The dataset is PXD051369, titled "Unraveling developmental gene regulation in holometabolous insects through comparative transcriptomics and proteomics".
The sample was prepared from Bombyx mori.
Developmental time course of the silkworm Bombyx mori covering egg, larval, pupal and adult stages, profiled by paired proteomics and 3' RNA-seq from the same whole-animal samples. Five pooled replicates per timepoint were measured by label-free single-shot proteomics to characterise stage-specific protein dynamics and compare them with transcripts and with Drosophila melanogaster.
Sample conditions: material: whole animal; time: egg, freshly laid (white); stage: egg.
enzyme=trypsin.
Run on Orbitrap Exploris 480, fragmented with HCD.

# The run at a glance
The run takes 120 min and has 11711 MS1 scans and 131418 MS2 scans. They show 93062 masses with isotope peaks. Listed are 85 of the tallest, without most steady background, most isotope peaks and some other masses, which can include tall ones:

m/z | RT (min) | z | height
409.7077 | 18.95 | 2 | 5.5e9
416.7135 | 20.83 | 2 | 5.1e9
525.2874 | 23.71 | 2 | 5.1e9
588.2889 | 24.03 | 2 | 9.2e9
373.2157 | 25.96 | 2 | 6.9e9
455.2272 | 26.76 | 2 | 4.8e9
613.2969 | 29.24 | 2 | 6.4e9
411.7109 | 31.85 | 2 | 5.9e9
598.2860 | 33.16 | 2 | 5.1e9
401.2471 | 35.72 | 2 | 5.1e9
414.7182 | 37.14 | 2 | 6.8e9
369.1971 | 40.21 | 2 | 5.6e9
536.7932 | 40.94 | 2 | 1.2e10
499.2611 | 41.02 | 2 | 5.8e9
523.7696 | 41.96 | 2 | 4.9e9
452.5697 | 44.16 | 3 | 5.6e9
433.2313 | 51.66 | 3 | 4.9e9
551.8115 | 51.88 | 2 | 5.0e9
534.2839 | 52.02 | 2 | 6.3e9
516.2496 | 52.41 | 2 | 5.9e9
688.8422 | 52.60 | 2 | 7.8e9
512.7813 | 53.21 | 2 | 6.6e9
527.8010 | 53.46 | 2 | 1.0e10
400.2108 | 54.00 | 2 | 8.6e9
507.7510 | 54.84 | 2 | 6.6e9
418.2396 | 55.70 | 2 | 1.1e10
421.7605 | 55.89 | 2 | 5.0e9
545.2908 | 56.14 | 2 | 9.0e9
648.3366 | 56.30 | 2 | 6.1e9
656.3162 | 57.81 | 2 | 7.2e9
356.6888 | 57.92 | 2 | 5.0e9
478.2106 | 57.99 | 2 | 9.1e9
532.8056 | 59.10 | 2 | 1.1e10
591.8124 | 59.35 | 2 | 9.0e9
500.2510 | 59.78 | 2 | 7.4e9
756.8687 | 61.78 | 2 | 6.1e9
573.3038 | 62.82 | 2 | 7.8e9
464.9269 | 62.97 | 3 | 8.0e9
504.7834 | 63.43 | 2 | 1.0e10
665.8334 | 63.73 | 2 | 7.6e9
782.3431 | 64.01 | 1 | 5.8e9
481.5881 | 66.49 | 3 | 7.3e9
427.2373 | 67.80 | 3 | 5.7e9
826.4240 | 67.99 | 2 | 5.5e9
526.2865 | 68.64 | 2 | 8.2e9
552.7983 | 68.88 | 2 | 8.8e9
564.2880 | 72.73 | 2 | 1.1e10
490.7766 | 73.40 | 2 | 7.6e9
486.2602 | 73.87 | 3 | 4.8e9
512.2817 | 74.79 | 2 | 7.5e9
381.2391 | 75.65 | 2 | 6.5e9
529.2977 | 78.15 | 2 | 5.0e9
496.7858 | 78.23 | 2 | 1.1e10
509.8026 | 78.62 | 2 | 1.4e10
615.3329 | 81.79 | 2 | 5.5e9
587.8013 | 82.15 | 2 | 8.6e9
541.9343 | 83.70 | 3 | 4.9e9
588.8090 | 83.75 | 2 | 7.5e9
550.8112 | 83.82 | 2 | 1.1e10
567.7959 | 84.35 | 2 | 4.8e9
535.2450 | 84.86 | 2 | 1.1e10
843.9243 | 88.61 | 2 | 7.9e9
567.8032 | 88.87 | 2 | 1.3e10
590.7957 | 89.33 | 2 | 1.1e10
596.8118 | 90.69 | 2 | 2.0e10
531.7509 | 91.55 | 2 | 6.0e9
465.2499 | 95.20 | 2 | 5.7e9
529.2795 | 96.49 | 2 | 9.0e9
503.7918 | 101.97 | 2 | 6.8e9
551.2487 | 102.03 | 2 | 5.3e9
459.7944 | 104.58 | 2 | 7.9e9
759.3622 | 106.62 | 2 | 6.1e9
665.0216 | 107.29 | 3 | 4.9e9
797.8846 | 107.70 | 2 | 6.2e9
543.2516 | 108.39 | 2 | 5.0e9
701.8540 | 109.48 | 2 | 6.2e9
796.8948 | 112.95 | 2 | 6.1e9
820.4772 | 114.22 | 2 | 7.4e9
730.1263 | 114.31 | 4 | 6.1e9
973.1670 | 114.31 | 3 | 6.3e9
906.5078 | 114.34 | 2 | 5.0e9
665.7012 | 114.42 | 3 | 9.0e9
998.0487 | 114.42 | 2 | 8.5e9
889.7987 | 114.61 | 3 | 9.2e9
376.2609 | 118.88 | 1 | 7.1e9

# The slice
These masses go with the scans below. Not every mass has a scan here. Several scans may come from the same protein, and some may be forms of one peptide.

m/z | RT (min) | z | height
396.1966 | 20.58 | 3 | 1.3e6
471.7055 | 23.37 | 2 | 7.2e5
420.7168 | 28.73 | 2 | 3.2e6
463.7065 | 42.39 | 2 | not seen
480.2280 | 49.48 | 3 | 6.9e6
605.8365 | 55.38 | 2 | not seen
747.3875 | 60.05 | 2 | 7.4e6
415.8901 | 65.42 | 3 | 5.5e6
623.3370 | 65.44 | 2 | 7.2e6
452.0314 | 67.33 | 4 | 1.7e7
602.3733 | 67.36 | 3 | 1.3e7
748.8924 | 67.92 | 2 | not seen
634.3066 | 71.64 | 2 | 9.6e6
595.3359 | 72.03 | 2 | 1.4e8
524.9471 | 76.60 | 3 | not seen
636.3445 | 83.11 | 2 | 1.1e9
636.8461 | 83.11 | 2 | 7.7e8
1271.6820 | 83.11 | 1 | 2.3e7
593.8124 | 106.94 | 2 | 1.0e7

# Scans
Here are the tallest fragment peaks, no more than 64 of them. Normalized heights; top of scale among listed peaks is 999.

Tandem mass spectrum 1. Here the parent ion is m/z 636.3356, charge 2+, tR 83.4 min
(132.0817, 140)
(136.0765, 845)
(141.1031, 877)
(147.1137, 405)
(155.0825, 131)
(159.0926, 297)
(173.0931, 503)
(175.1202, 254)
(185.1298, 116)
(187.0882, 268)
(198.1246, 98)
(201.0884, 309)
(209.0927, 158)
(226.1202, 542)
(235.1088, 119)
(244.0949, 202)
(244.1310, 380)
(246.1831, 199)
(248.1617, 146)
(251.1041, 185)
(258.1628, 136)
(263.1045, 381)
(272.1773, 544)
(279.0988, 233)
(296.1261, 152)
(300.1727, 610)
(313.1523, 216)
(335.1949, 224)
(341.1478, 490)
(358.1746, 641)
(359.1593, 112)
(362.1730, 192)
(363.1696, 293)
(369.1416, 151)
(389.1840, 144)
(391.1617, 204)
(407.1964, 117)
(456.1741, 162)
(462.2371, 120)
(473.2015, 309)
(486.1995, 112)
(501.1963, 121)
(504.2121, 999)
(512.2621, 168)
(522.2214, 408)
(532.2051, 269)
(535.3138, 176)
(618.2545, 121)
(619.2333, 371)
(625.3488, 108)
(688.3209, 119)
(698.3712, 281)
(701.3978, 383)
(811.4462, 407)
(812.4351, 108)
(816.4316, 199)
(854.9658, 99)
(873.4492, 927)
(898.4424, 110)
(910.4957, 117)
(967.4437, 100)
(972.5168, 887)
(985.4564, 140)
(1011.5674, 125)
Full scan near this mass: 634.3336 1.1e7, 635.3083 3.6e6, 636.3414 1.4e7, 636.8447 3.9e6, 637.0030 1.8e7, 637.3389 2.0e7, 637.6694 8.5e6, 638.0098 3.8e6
What each peak is:
* 147.1137 = y1
* 512.2621 = y4
* 625.3488 = y5
* 910.4957 = y7
* 263.1045 = b2
* 362.1730 = b3
* 244.1310 = y2-NH3
* 358.1746 = y3-NH3
* 235.1088 = a2
* 159.0926 = imm(W)
Call: FDVVWLHNNK [strong, 95%]

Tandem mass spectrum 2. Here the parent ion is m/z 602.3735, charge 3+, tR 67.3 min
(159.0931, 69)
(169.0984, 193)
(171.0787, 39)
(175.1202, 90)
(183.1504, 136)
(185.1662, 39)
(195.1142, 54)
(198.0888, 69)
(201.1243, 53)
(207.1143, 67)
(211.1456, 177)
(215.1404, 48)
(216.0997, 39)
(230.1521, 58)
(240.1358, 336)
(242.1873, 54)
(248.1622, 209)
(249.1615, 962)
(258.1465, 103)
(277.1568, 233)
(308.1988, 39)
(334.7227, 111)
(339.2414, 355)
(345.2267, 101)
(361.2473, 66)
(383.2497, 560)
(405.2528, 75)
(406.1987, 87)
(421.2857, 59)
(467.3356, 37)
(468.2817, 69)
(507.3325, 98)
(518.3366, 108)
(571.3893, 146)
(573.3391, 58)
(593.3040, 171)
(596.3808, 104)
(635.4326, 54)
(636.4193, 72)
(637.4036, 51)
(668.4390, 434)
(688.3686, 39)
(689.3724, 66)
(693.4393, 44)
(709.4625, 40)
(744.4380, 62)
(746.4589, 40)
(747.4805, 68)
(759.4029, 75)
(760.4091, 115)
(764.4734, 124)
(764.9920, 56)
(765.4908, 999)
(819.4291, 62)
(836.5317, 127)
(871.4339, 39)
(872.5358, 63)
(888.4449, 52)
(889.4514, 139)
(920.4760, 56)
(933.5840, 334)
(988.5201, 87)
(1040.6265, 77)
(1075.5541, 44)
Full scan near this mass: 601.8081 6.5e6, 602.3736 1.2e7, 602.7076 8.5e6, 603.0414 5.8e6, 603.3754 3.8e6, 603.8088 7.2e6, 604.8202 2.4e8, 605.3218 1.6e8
What each peak is:
* 248.1622 = y2
* 361.2473 = y3
* 571.3893 = y5
* 668.4390 = y6
* 334.7227 = y6++
* 765.4908 = y7
* 383.2497 = y7++
* 836.5317 = y8
* 933.5840 = y9
* 636.4193 = y12++
* 277.1568 = b2
* 406.1987 = b3
* 744.4380 = b6
* 872.5358 = b7
* 1040.6265 = b9
* 230.1521 = y2-H2O
* 747.4805 = y7-H2O
* 249.1615 = a2
* 169.0984 = internal PA
* 183.1504 = internal PL-CO
* 195.1142 = internal PP
* 211.1456 = internal PL
* 215.1404 = internal IT
* 240.1358 = internal EK-H2O
* 242.1873 = internal LK
* 258.1465 = internal EK
* 308.1988 = internal PPI
* 339.2414 = internal KPL
* 405.2528 = internal PPPI
* 421.2857 = internal PPII
* 467.3356 = internal KPLK
* 468.2817 = internal IEKP
* 507.3325 = internal PLKPA
* 518.3366 = internal PPPII
Call: YIEKPLKPAPPPIITK [very strong, 99%]

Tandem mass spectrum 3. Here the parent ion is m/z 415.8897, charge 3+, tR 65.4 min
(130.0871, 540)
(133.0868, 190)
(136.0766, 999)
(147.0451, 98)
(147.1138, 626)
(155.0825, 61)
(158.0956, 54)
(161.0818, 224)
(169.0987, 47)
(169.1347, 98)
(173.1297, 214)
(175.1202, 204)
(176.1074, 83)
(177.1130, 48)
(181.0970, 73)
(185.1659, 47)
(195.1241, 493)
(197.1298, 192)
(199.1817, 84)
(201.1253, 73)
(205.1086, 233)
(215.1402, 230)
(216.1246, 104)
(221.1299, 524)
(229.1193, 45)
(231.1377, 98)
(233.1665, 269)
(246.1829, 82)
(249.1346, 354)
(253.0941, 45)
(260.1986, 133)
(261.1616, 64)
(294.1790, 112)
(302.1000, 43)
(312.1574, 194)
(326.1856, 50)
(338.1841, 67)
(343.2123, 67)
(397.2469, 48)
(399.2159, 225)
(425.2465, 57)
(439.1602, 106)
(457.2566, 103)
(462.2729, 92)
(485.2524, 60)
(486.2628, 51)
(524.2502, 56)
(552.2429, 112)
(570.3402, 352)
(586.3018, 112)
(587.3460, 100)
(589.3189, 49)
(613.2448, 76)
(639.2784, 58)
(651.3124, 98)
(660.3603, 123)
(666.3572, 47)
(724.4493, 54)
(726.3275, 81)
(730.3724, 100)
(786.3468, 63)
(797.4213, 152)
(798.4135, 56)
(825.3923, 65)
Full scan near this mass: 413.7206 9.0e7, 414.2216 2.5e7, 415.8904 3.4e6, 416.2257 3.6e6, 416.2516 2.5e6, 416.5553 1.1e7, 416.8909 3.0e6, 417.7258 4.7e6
What each peak is:
* 147.1138 = y1
* 246.1829 = y2
* 589.3189 = y5
* 660.3603 = y6
* 797.4213 = y7
* 399.2159 = y7++
* 586.3018 = b5
* 130.0871 = y1-NH3
* 221.1299 = a2
* 302.1000 = internal ADD
* 338.1841 = internal TVH
* 439.1602 = internal HADD
* 485.2524 = internal FTVH
Call: TFTVHADDLVK [very strong, 99%]

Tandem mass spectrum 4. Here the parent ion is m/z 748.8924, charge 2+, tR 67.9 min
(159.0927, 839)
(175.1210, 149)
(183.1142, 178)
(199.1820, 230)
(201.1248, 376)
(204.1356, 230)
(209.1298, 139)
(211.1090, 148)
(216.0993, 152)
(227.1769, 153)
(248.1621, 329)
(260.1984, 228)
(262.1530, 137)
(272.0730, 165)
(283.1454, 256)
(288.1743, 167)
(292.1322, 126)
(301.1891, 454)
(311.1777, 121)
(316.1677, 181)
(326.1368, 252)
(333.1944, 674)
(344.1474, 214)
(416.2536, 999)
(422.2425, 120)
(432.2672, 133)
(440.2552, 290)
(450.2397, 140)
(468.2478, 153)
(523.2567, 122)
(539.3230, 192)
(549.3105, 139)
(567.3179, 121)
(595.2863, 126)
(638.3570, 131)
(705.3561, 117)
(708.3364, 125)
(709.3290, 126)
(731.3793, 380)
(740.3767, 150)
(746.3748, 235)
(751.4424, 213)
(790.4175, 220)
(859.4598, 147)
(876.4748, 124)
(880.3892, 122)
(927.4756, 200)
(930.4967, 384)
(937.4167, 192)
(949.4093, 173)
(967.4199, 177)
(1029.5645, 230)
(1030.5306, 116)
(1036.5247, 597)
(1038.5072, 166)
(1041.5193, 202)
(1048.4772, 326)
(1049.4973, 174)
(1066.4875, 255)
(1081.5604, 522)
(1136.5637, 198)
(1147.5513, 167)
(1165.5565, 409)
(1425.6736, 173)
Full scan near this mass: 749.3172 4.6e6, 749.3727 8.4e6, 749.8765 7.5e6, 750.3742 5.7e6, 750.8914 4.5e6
What each peak is:
* 260.1984 = y2
* 876.4748 = y8
* 708.3364 = b7
* 740.3767 = prec-NH3++
Call: DASPLHSSEVVDLK [weak, 50%]

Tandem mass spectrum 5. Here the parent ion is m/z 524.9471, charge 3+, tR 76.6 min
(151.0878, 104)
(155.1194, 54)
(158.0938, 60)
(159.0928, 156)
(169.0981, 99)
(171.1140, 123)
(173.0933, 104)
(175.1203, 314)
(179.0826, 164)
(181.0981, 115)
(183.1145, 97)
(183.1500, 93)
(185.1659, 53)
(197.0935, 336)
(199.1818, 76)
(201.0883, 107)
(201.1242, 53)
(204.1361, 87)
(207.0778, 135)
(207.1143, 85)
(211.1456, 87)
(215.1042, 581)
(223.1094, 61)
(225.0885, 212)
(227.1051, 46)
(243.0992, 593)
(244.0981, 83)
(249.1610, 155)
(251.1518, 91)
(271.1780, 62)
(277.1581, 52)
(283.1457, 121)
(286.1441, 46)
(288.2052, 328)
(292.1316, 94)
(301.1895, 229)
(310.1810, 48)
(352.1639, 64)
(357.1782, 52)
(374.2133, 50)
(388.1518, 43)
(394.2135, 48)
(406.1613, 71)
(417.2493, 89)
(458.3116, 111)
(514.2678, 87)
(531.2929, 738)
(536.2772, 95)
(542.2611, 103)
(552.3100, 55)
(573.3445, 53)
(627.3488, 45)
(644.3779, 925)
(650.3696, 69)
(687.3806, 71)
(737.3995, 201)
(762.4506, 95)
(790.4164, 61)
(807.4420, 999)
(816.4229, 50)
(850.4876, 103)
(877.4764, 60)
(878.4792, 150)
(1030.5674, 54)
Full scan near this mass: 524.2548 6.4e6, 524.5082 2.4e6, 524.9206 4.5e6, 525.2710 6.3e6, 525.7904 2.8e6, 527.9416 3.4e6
What each peak is:
* 175.1203 = y1
* 288.2052 = y2
* 458.3116 = y4
* 573.3445 = y5
* 687.3806 = y6
* 816.4229 = y7
* 1030.5674 = y9
* 292.1316 = b2
* 158.0938 = y1-NH3
* 271.1780 = y2-NH3
Call: YQLHTLENDGLLR via the M+1 peak [strong, 90%]

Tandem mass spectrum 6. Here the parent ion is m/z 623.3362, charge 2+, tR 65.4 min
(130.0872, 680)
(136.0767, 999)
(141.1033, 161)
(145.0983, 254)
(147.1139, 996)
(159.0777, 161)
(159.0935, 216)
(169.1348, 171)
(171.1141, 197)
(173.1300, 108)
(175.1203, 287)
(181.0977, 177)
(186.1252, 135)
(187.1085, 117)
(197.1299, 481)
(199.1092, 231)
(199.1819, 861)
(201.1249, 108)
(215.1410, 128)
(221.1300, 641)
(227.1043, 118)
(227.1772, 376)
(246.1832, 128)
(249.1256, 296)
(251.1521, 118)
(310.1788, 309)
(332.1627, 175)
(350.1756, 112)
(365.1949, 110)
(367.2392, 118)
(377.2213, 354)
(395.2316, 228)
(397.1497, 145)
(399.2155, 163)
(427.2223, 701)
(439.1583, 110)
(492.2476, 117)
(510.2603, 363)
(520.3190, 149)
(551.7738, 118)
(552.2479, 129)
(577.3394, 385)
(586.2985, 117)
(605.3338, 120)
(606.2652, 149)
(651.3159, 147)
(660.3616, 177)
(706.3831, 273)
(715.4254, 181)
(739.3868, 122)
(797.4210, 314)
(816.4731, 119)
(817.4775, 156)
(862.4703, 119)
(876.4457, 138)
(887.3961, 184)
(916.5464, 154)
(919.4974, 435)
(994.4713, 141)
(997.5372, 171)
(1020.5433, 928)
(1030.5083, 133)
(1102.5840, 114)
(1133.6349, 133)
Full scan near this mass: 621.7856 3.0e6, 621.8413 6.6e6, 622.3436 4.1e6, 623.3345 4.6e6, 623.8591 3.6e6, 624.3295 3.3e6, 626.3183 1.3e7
The same neutral mass as scan 3, in a different charge state and at about the same time. The peaks in common include scan 3's b5, y1, y2, y6, y7 and y7++.
What each peak is:
* 147.1139 = y1
* 246.1832 = y2
* 660.3616 = y6
* 797.4210 = y7
* 399.2155 = y7++
* 997.5372 = y9
* 249.1256 = b2
* 350.1756 = b3
* 586.2985 = b5
* 887.3961 = b8
* 130.0872 = y1-NH3
* 332.1627 = b3-H2O
* 221.1300 = a2
* 439.1583 = internal HADD
Call: TFTVHADDLVK [strong, 90%]

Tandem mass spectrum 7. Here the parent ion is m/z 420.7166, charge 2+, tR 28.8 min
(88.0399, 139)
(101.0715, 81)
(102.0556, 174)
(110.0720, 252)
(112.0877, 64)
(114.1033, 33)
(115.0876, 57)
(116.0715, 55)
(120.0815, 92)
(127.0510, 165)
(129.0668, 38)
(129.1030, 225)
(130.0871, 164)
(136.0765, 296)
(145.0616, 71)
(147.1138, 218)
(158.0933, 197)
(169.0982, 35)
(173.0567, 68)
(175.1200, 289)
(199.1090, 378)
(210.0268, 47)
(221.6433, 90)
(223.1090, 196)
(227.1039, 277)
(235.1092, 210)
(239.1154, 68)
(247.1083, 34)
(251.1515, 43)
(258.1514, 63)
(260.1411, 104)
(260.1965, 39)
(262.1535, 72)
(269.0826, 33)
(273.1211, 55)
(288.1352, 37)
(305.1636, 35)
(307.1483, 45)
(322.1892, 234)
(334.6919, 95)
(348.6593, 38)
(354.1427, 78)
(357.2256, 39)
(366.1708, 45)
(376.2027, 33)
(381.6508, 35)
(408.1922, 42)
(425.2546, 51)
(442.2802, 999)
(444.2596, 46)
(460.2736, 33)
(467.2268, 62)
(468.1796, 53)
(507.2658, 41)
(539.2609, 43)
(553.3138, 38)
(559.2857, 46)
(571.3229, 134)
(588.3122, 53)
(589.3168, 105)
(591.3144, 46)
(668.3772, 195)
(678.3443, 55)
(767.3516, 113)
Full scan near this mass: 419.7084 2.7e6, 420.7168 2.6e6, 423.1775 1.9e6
What each peak is:
* 175.1200 = y1
* 442.2802 = y4
* 221.6433 = y4++
* 571.3229 = y5
* 668.3772 = y6
* 334.6919 = y6++
* 173.0567 = b2
* 158.0933 = y1-NH3
* 425.2546 = y4-NH3
* 553.3138 = y5-H2O
* 145.0616 = a2
* 88.0399 = imm(D)
* 102.0556 = imm(E)
* 112.0877 = imm(R-NH3)
Call: GDPEPAVR [moderate, 65%]

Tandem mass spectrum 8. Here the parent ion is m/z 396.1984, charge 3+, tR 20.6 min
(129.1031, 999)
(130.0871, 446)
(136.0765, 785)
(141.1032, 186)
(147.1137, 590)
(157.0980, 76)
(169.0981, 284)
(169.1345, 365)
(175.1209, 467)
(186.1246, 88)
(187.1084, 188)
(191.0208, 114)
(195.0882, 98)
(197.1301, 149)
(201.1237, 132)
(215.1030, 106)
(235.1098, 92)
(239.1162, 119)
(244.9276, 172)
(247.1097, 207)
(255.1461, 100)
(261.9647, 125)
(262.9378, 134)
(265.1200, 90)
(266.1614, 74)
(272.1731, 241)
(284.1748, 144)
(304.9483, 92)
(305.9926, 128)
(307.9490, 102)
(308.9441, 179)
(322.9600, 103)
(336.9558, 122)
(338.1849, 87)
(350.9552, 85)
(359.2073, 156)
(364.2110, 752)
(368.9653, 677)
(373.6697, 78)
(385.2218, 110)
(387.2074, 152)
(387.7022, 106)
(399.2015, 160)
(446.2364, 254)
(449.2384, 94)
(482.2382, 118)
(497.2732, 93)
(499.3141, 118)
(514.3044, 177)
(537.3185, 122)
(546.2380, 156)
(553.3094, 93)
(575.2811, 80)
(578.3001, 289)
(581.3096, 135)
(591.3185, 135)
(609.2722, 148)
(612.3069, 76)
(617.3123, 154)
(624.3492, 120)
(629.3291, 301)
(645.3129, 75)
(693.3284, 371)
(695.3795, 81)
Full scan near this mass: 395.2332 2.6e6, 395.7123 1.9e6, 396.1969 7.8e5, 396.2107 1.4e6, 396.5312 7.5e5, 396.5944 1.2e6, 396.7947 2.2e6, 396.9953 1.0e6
What each peak is:
* 175.1209 = y1
* 272.1731 = y2
* 359.2073 = y3
* 446.2364 = y4
* 575.2811 = y5
* 497.2732 = b5
* 612.3069 = b6
* 255.1461 = y2-NH3
Call: DGKPVDESSPR [moderate, 80%]

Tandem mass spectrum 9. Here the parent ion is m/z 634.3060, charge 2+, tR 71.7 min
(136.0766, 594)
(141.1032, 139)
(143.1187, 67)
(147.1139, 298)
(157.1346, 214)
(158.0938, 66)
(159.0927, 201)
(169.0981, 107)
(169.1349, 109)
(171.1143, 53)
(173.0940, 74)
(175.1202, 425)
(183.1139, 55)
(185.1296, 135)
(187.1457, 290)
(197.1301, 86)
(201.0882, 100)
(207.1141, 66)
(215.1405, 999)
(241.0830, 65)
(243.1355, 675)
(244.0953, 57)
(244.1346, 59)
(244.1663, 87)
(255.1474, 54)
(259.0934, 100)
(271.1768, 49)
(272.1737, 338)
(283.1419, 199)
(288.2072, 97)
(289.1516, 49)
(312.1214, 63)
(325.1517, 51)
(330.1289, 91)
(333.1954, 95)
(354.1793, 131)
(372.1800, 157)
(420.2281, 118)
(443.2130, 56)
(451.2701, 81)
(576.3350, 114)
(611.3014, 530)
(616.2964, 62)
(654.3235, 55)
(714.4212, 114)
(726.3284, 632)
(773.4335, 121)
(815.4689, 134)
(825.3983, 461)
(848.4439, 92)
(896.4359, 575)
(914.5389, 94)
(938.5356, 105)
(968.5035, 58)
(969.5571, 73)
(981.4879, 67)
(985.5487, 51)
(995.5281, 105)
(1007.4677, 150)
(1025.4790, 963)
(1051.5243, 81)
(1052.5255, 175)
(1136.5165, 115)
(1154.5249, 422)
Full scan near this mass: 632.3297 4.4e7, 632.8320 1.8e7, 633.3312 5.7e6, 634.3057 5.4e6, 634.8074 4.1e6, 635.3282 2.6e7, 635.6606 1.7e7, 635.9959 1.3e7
What each peak is:
* 175.1202 = y1
* 288.2072 = y2
* 451.2701 = y3
* 611.3014 = y4
* 726.3284 = y5
* 825.3983 = y6
* 896.4359 = y7
* 1025.4790 = y8
* 1154.5249 = y9
* 243.1355 = b2
* 372.1800 = b3
* 443.2130 = b4
* 158.0938 = y1-NH3
* 271.1768 = y2-NH3
* 1007.4677 = y8-H2O
* 1136.5165 = y9-H2O
* 215.1405 = a2
* 143.1187 = internal AV-CO
* 171.1143 = internal AV
* 173.0940 = internal EA-CO
* 201.0882 = internal EA
* 241.0830 = internal EE-H2O
* 259.0934 = internal EE
* 136.0766 = imm(Y)
Call: IEEAVDC(cam)YLR [very strong, 99%]

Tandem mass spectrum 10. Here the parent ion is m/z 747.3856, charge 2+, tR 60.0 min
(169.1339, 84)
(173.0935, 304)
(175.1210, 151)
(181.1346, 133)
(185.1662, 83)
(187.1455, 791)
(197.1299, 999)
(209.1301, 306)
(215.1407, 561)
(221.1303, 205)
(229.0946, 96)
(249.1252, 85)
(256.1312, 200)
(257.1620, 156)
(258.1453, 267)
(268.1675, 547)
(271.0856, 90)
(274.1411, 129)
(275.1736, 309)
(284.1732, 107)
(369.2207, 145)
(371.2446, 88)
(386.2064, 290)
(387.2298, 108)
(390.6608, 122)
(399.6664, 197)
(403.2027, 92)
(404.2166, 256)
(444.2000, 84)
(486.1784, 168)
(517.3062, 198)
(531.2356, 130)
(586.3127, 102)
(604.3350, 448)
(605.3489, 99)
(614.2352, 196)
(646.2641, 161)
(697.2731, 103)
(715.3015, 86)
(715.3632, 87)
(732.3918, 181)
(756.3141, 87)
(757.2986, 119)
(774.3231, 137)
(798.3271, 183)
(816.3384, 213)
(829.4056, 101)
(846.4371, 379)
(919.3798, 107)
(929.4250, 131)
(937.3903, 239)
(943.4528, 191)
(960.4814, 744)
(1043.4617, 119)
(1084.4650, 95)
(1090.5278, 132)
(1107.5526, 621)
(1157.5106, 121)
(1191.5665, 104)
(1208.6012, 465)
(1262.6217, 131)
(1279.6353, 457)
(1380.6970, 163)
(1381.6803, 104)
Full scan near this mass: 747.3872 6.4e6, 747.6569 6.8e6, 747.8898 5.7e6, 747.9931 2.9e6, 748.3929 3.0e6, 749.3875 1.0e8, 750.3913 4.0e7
What each peak is:
* 275.1736 = y2
* 404.2166 = y3
* 517.3062 = y4
* 604.3350 = y5
* 732.3918 = y6
* 846.4371 = y7
* 960.4814 = y8
* 1107.5526 = y9
* 1208.6012 = y10
* 1279.6353 = y11
* 1380.6970 = y12
* 215.1407 = b2
* 387.2298 = b4
* 257.1620 = y2-H2O
* 258.1453 = y2-NH3
* 386.2064 = y3-H2O
* 715.3632 = y6-NH3
* 829.4056 = y7-NH3
* 943.4528 = y8-NH3
* 1090.5278 = y9-NH3
* 1191.5665 = y10-NH3
* 1262.6217 = y11-NH3
* 197.1299 = b2-H2O
* 268.1675 = b3-H2O
* 369.2207 = b4-H2O
* 187.1455 = a2
* 173.0935 = internal TA
* 221.1303 = internal TF-CO
* 229.0946 = internal NN
* 249.1252 = internal TF
* 256.1312 = internal TAT-H2O
* 274.1411 = internal TAT
Call: ITATFNNQSLEQK [very strong, 99%]

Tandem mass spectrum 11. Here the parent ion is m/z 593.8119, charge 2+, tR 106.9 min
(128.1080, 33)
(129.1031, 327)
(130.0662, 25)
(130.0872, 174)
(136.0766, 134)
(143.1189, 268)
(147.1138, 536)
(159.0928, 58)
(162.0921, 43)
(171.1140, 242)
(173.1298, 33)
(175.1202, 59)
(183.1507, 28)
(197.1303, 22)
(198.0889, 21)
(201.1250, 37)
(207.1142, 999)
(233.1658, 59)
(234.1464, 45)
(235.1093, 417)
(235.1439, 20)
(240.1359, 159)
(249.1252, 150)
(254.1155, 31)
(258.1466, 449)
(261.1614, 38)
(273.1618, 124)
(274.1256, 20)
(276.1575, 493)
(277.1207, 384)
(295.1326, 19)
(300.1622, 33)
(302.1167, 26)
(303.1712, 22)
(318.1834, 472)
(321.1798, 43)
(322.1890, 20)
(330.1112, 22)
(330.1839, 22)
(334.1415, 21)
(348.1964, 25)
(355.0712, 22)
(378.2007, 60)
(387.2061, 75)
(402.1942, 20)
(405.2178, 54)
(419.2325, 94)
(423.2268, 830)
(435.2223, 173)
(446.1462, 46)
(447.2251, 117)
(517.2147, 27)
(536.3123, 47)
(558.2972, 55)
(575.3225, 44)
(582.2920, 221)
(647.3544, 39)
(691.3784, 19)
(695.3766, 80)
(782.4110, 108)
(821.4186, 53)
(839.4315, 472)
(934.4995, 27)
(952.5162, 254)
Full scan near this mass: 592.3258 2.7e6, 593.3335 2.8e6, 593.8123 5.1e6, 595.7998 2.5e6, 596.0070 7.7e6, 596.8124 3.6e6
What each peak is:
* 147.1138 = y1
* 234.1464 = y2
* 321.1798 = y3
* 378.2007 = y4
* 435.2223 = y5
* 582.2920 = y6
* 695.3766 = y7
* 782.4110 = y8
* 839.4315 = y9
* 952.5162 = y10
* 235.1093 = b2
* 348.1964 = b3
* 405.2178 = b4
* 129.1031 = y1-H2O
* 130.0872 = y1-NH3
* 303.1712 = y3-H2O
* 821.4186 = y9-H2O
* 934.4995 = y10-H2O
* 330.1839 = b3-H2O
* 387.2061 = b4-H2O
* 207.1142 = a2
* 143.1189 = internal LG-CO
* 171.1140 = internal LG
* 173.1298 = internal SL-CO
* 201.1250 = internal SL
* 233.1658 = internal FL-CO
* 240.1359 = internal LGS-H2O
* 258.1466 = internal LGS
* 261.1614 = internal FL
* 318.1834 = internal FLG
Call: SFLGSLFGGSSK [very strong, 99%]

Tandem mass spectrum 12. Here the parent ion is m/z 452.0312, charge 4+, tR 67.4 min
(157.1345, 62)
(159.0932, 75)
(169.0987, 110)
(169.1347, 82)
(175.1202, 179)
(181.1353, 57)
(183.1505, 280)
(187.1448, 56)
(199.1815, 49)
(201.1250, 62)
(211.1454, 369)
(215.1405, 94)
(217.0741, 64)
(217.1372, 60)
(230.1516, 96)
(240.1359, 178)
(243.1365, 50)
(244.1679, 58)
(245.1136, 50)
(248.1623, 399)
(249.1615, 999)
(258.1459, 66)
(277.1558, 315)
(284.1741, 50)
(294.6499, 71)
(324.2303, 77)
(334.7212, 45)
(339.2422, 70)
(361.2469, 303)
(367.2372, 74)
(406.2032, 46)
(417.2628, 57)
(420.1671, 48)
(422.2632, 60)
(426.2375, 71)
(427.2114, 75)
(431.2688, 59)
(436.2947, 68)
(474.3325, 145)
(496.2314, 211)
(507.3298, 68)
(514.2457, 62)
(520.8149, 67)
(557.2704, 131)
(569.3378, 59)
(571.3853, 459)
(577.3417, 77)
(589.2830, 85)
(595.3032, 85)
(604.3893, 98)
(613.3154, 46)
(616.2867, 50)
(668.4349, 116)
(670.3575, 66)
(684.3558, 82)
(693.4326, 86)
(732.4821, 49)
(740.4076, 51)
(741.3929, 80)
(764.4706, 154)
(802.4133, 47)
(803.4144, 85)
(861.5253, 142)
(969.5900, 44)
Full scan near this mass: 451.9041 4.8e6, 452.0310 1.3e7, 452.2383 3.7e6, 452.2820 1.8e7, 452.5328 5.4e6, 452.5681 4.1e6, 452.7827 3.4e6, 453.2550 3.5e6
The same neutral mass as scan 2, in a different charge state and at about the same time. The peaks in common include scan 2's b2, b3, y2, y3, y5, y6 and y6++.
What each peak is:
* 248.1623 = y2
* 361.2469 = y3
* 474.3325 = y4
* 571.3853 = y5
* 668.4349 = y6
* 334.7212 = y6++
* 277.1558 = b2
* 406.2032 = b3
* 969.5900 = b8
* 520.8149 = b9++
* 569.3378 = b10++
* 230.1516 = y2-H2O
* 249.1615 = a2
* 169.0987 = internal PA
* 183.1505 = internal PL-CO
* 187.1448 = internal IT-CO
* 211.1454 = internal PL
* 215.1405 = internal IT
* 240.1359 = internal EK-H2O
* 243.1365 = internal IE
* 258.1459 = internal EK
* 324.2303 = internal PII
* 339.2422 = internal KPL
* 436.2947 = internal PLKP
* 507.3298 = internal PLKPA
* 604.3893 = internal PLKPAP
Call: YIEKPLKPAPPPIITK [very strong, 99%]

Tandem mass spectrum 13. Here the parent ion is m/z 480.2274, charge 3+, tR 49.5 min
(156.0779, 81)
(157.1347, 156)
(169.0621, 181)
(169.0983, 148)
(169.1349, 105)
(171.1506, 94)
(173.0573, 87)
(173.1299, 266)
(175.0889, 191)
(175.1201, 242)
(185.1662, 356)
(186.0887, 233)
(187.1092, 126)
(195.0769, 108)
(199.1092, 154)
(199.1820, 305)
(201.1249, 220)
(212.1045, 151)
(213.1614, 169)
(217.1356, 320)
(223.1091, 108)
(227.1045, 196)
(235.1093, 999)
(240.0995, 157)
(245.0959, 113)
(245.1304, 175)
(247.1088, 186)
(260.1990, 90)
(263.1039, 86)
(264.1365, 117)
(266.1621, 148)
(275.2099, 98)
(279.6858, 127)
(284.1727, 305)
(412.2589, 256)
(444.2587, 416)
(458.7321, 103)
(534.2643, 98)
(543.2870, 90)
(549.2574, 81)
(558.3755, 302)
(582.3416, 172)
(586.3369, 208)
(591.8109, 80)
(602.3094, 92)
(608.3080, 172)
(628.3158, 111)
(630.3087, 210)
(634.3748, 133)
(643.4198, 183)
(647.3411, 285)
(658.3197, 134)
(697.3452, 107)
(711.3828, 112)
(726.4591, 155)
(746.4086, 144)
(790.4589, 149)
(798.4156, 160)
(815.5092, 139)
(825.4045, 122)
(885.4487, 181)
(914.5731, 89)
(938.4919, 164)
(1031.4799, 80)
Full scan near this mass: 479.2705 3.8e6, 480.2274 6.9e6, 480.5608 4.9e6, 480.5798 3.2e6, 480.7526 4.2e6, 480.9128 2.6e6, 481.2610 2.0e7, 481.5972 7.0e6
What each peak is:
* 284.1727 = y2
* 582.3416 = y5
* 711.3828 = y6
* 798.4156 = y7
* 885.4487 = y8
* 263.1039 = b2
* 266.1621 = y2-H2O
* 1031.4799 = y9-NH3
* 245.0959 = b2-H2O
* 235.1093 = a2
Call: DFQYSSEANIHK [very strong, 99%]

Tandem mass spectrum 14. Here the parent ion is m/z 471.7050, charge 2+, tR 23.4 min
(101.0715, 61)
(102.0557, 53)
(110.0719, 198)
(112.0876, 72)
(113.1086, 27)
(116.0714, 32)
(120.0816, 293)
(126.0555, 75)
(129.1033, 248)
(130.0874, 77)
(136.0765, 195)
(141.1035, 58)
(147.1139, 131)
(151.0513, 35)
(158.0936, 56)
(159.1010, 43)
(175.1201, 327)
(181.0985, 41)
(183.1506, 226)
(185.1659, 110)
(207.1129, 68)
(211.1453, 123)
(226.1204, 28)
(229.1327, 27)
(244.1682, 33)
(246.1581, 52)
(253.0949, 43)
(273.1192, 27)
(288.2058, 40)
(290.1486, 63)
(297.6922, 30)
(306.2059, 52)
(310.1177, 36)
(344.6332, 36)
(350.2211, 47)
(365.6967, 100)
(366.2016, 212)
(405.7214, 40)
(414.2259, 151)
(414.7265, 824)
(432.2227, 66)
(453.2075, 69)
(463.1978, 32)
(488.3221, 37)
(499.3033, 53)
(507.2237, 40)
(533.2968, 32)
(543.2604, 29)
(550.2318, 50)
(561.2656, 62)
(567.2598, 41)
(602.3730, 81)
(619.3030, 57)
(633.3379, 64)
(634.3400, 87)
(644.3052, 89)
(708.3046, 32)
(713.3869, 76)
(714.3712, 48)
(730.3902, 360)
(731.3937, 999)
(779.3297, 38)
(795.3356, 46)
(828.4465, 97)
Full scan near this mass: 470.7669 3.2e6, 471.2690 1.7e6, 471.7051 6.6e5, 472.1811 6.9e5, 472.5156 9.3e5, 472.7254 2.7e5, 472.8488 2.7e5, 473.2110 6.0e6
What each peak is:
* 175.1201 = y1
* 246.1581 = y2
* 432.2227 = y4
* 561.2656 = y5
* 708.3046 = y6
* 795.3356 = y7
* 158.0936 = y1-NH3
* 229.1327 = y2-NH3
* 543.2604 = y5-H2O
* 644.3052 = y6-CH4SO
* 207.1129 = a2
* 463.1978 = prec-NH3++
* 102.0557 = imm(E)
* 112.0876 = imm(R-NH3)
* 120.0816 = imm(F)
Call: FSM(ox)EGEAR [very strong, 99%]

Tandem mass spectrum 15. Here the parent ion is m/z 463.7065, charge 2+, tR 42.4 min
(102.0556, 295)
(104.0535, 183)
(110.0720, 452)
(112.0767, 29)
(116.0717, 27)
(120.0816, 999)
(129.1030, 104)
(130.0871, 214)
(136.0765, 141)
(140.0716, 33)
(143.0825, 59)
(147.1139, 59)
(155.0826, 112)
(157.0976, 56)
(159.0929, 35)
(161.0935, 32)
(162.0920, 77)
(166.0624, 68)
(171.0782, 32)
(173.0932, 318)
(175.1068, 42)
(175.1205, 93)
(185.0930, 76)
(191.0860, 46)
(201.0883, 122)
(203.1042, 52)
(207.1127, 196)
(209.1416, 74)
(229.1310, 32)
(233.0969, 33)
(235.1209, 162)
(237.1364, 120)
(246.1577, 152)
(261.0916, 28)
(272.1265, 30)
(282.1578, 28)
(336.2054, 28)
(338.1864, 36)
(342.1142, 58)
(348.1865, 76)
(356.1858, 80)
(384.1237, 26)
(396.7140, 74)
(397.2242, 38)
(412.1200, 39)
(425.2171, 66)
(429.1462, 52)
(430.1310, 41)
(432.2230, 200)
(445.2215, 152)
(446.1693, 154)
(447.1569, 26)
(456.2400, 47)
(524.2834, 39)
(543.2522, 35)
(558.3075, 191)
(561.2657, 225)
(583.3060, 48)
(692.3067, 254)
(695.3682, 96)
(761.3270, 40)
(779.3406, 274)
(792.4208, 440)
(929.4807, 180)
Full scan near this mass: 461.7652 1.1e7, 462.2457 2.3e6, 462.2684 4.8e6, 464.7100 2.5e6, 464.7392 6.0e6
Compared with scan 14, the neutral mass is about 16.00 Da lighter. The peaks in common include scan 14's y1, y2, y4 and y5. Shifted by that mass: scan 14's y6 to 692.3067, y7 to 779.3406.
What each peak is:
* 175.1205 = y1
* 246.1577 = y2
* 432.2230 = y4
* 561.2657 = y5
* 692.3067 = y6
* 779.3406 = y7
* 229.1310 = y2-NH3
* 543.2522 = y5-H2O
* 761.3270 = y7-H2O
* 207.1127 = a2
* 447.1569 = internal MEGE
* 102.0556 = imm(E)
* 104.0535 = imm(M)
* 120.0816 = imm(F)
Call: FSMEGEAR [very strong, 99%]

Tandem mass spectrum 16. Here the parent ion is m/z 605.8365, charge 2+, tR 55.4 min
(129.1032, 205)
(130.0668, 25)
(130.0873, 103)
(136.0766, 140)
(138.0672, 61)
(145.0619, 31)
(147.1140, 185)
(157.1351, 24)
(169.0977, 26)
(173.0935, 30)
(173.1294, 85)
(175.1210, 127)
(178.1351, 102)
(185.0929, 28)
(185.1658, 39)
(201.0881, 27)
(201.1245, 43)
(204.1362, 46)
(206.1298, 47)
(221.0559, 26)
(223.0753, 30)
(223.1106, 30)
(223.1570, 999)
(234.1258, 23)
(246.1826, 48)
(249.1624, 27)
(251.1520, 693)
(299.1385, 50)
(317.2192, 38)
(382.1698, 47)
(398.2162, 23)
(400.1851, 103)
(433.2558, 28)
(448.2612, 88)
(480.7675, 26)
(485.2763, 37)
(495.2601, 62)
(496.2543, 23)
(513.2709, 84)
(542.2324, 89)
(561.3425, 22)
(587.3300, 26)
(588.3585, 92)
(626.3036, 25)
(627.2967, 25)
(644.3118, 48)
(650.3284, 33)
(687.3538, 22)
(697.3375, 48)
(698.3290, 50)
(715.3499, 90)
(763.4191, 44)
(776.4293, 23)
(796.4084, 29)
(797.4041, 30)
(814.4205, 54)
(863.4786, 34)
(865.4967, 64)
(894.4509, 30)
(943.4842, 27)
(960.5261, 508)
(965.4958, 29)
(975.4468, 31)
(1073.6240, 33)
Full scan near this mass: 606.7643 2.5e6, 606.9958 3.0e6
What each peak is:
* 147.1140 = y1
* 246.1826 = y2
* 317.2192 = y3
* 448.2612 = y4
* 561.3425 = y5
* 776.4293 = y7
* 863.4786 = y8
* 960.5261 = y9
* 480.7675 = y9++
* 1073.6240 = y10
* 251.1520 = b2
* 650.3284 = b6
* 763.4191 = b7
* 894.4509 = b8
* 965.4958 = b9
* 129.1032 = y1-H2O
* 130.0873 = y1-NH3
* 943.4842 = y9-NH3
* 223.1570 = a2
* 185.0929 = internal PS
* 299.1385 = internal PSN
* 400.1851 = internal PSNT
* 513.2709 = internal PSNTI
* 644.3118 = internal PSNTIM
Call: HLPSNTIMAVK [very strong, 99%]

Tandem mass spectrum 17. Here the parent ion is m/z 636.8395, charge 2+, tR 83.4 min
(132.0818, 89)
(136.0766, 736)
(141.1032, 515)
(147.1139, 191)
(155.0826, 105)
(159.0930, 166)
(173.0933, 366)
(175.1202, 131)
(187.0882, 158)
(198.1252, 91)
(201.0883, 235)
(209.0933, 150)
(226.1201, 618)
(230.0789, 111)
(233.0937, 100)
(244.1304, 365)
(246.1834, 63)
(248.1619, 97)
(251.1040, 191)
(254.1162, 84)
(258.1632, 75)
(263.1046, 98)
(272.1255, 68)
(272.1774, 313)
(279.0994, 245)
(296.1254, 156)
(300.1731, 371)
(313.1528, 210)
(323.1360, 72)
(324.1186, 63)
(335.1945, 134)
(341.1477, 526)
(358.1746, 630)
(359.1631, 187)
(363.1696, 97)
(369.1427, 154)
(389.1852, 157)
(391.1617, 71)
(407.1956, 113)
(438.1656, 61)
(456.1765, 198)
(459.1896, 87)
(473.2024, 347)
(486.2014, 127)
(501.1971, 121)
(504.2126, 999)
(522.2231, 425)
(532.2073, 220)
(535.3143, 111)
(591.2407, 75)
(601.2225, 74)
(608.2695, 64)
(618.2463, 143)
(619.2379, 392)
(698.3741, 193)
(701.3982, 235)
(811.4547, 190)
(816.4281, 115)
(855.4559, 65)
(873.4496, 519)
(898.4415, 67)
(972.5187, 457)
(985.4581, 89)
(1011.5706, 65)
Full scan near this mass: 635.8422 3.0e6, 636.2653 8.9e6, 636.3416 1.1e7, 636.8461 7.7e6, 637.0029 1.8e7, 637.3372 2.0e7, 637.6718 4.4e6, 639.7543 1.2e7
What each peak is: -
Call: unidentified

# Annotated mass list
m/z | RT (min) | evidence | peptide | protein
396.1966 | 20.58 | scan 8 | DGKPVDESSPR (uncertain) | Hemolin (A0A8R2M820), if the peptide is right
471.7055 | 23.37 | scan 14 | FSM(ox)EGEAR | Hemolin (A0A8R2M820)
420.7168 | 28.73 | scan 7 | GDPEPAVR (uncertain) | Hemolin (A0A8R2M820), if the peptide is right
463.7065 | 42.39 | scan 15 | FSMEGEAR | Hemolin (A0A8R2M820)
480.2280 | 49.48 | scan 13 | DFQYSSEANIHK | Hemolin (A0A8R2M820)
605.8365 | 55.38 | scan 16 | HLPSNTIMAVK | mitogen-activated protein kinase kinase (A0A8R2MA07)
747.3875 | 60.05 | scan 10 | ITATFNNQSLEQK | mitogen-activated protein kinase kinase (A0A8R2MA07)
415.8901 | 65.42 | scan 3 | TFTVHADDLVK | mitogen-activated protein kinase kinase (A0A8R2MA07)
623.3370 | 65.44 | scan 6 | TFTVHADDLVK | mitogen-activated protein kinase kinase (A0A8R2MA07)
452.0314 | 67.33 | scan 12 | YIEKPLKPAPPPIITK | Hemolin (A0A8R2M820)
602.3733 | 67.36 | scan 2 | YIEKPLKPAPPPIITK | Hemolin (A0A8R2M820)
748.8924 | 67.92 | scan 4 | DASPLHSSEVVDLK (uncertain) | Hemolin (A0A8R2M820), if the peptide is right
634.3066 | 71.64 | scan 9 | IEEAVDC(cam)YLR | Alpha-soluble NSF attachment protein (A0A8R2AG35)
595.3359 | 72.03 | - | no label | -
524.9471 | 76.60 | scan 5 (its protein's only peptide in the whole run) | YQLHTLENDGLLR via the M+1 peak | Lambda-crystallin-like protein (A0A8R1WNR1) (rests on one peptide)
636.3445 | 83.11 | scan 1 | FDVVWLHNNK | Hemolin (A0A8R2M820)
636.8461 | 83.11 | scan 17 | no label | -
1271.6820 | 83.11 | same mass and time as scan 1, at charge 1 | FDVVWLHNNK | Hemolin (A0A8R2M820)
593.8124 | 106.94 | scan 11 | SFLGSLFGGSSK | Alpha-soluble NSF attachment protein (A0A8R2AG35)

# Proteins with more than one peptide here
- Scans 1, 2, 12, 13, 14 and 15: 4 peptides of Hemolin (A0A8R2M820). These scans cover residues 9502-9517, 9715-9724, 9731-9742 and 9833-9840 of its 9878 residues. Scans 4, 7 and 8 may belong here too.
- Scans 3, 6, 10 and 16: 3 peptides of mitogen-activated protein kinase kinase (A0A8R2MA07). These scans cover residues 39-49, 66-76 and 78-90 of its 334 residues.
- Scans 9 and 11: 2 peptides of Alpha-soluble NSF attachment protein (101743209, A0A8R2AG35). These scans cover residues 24-45 of its 292 residues.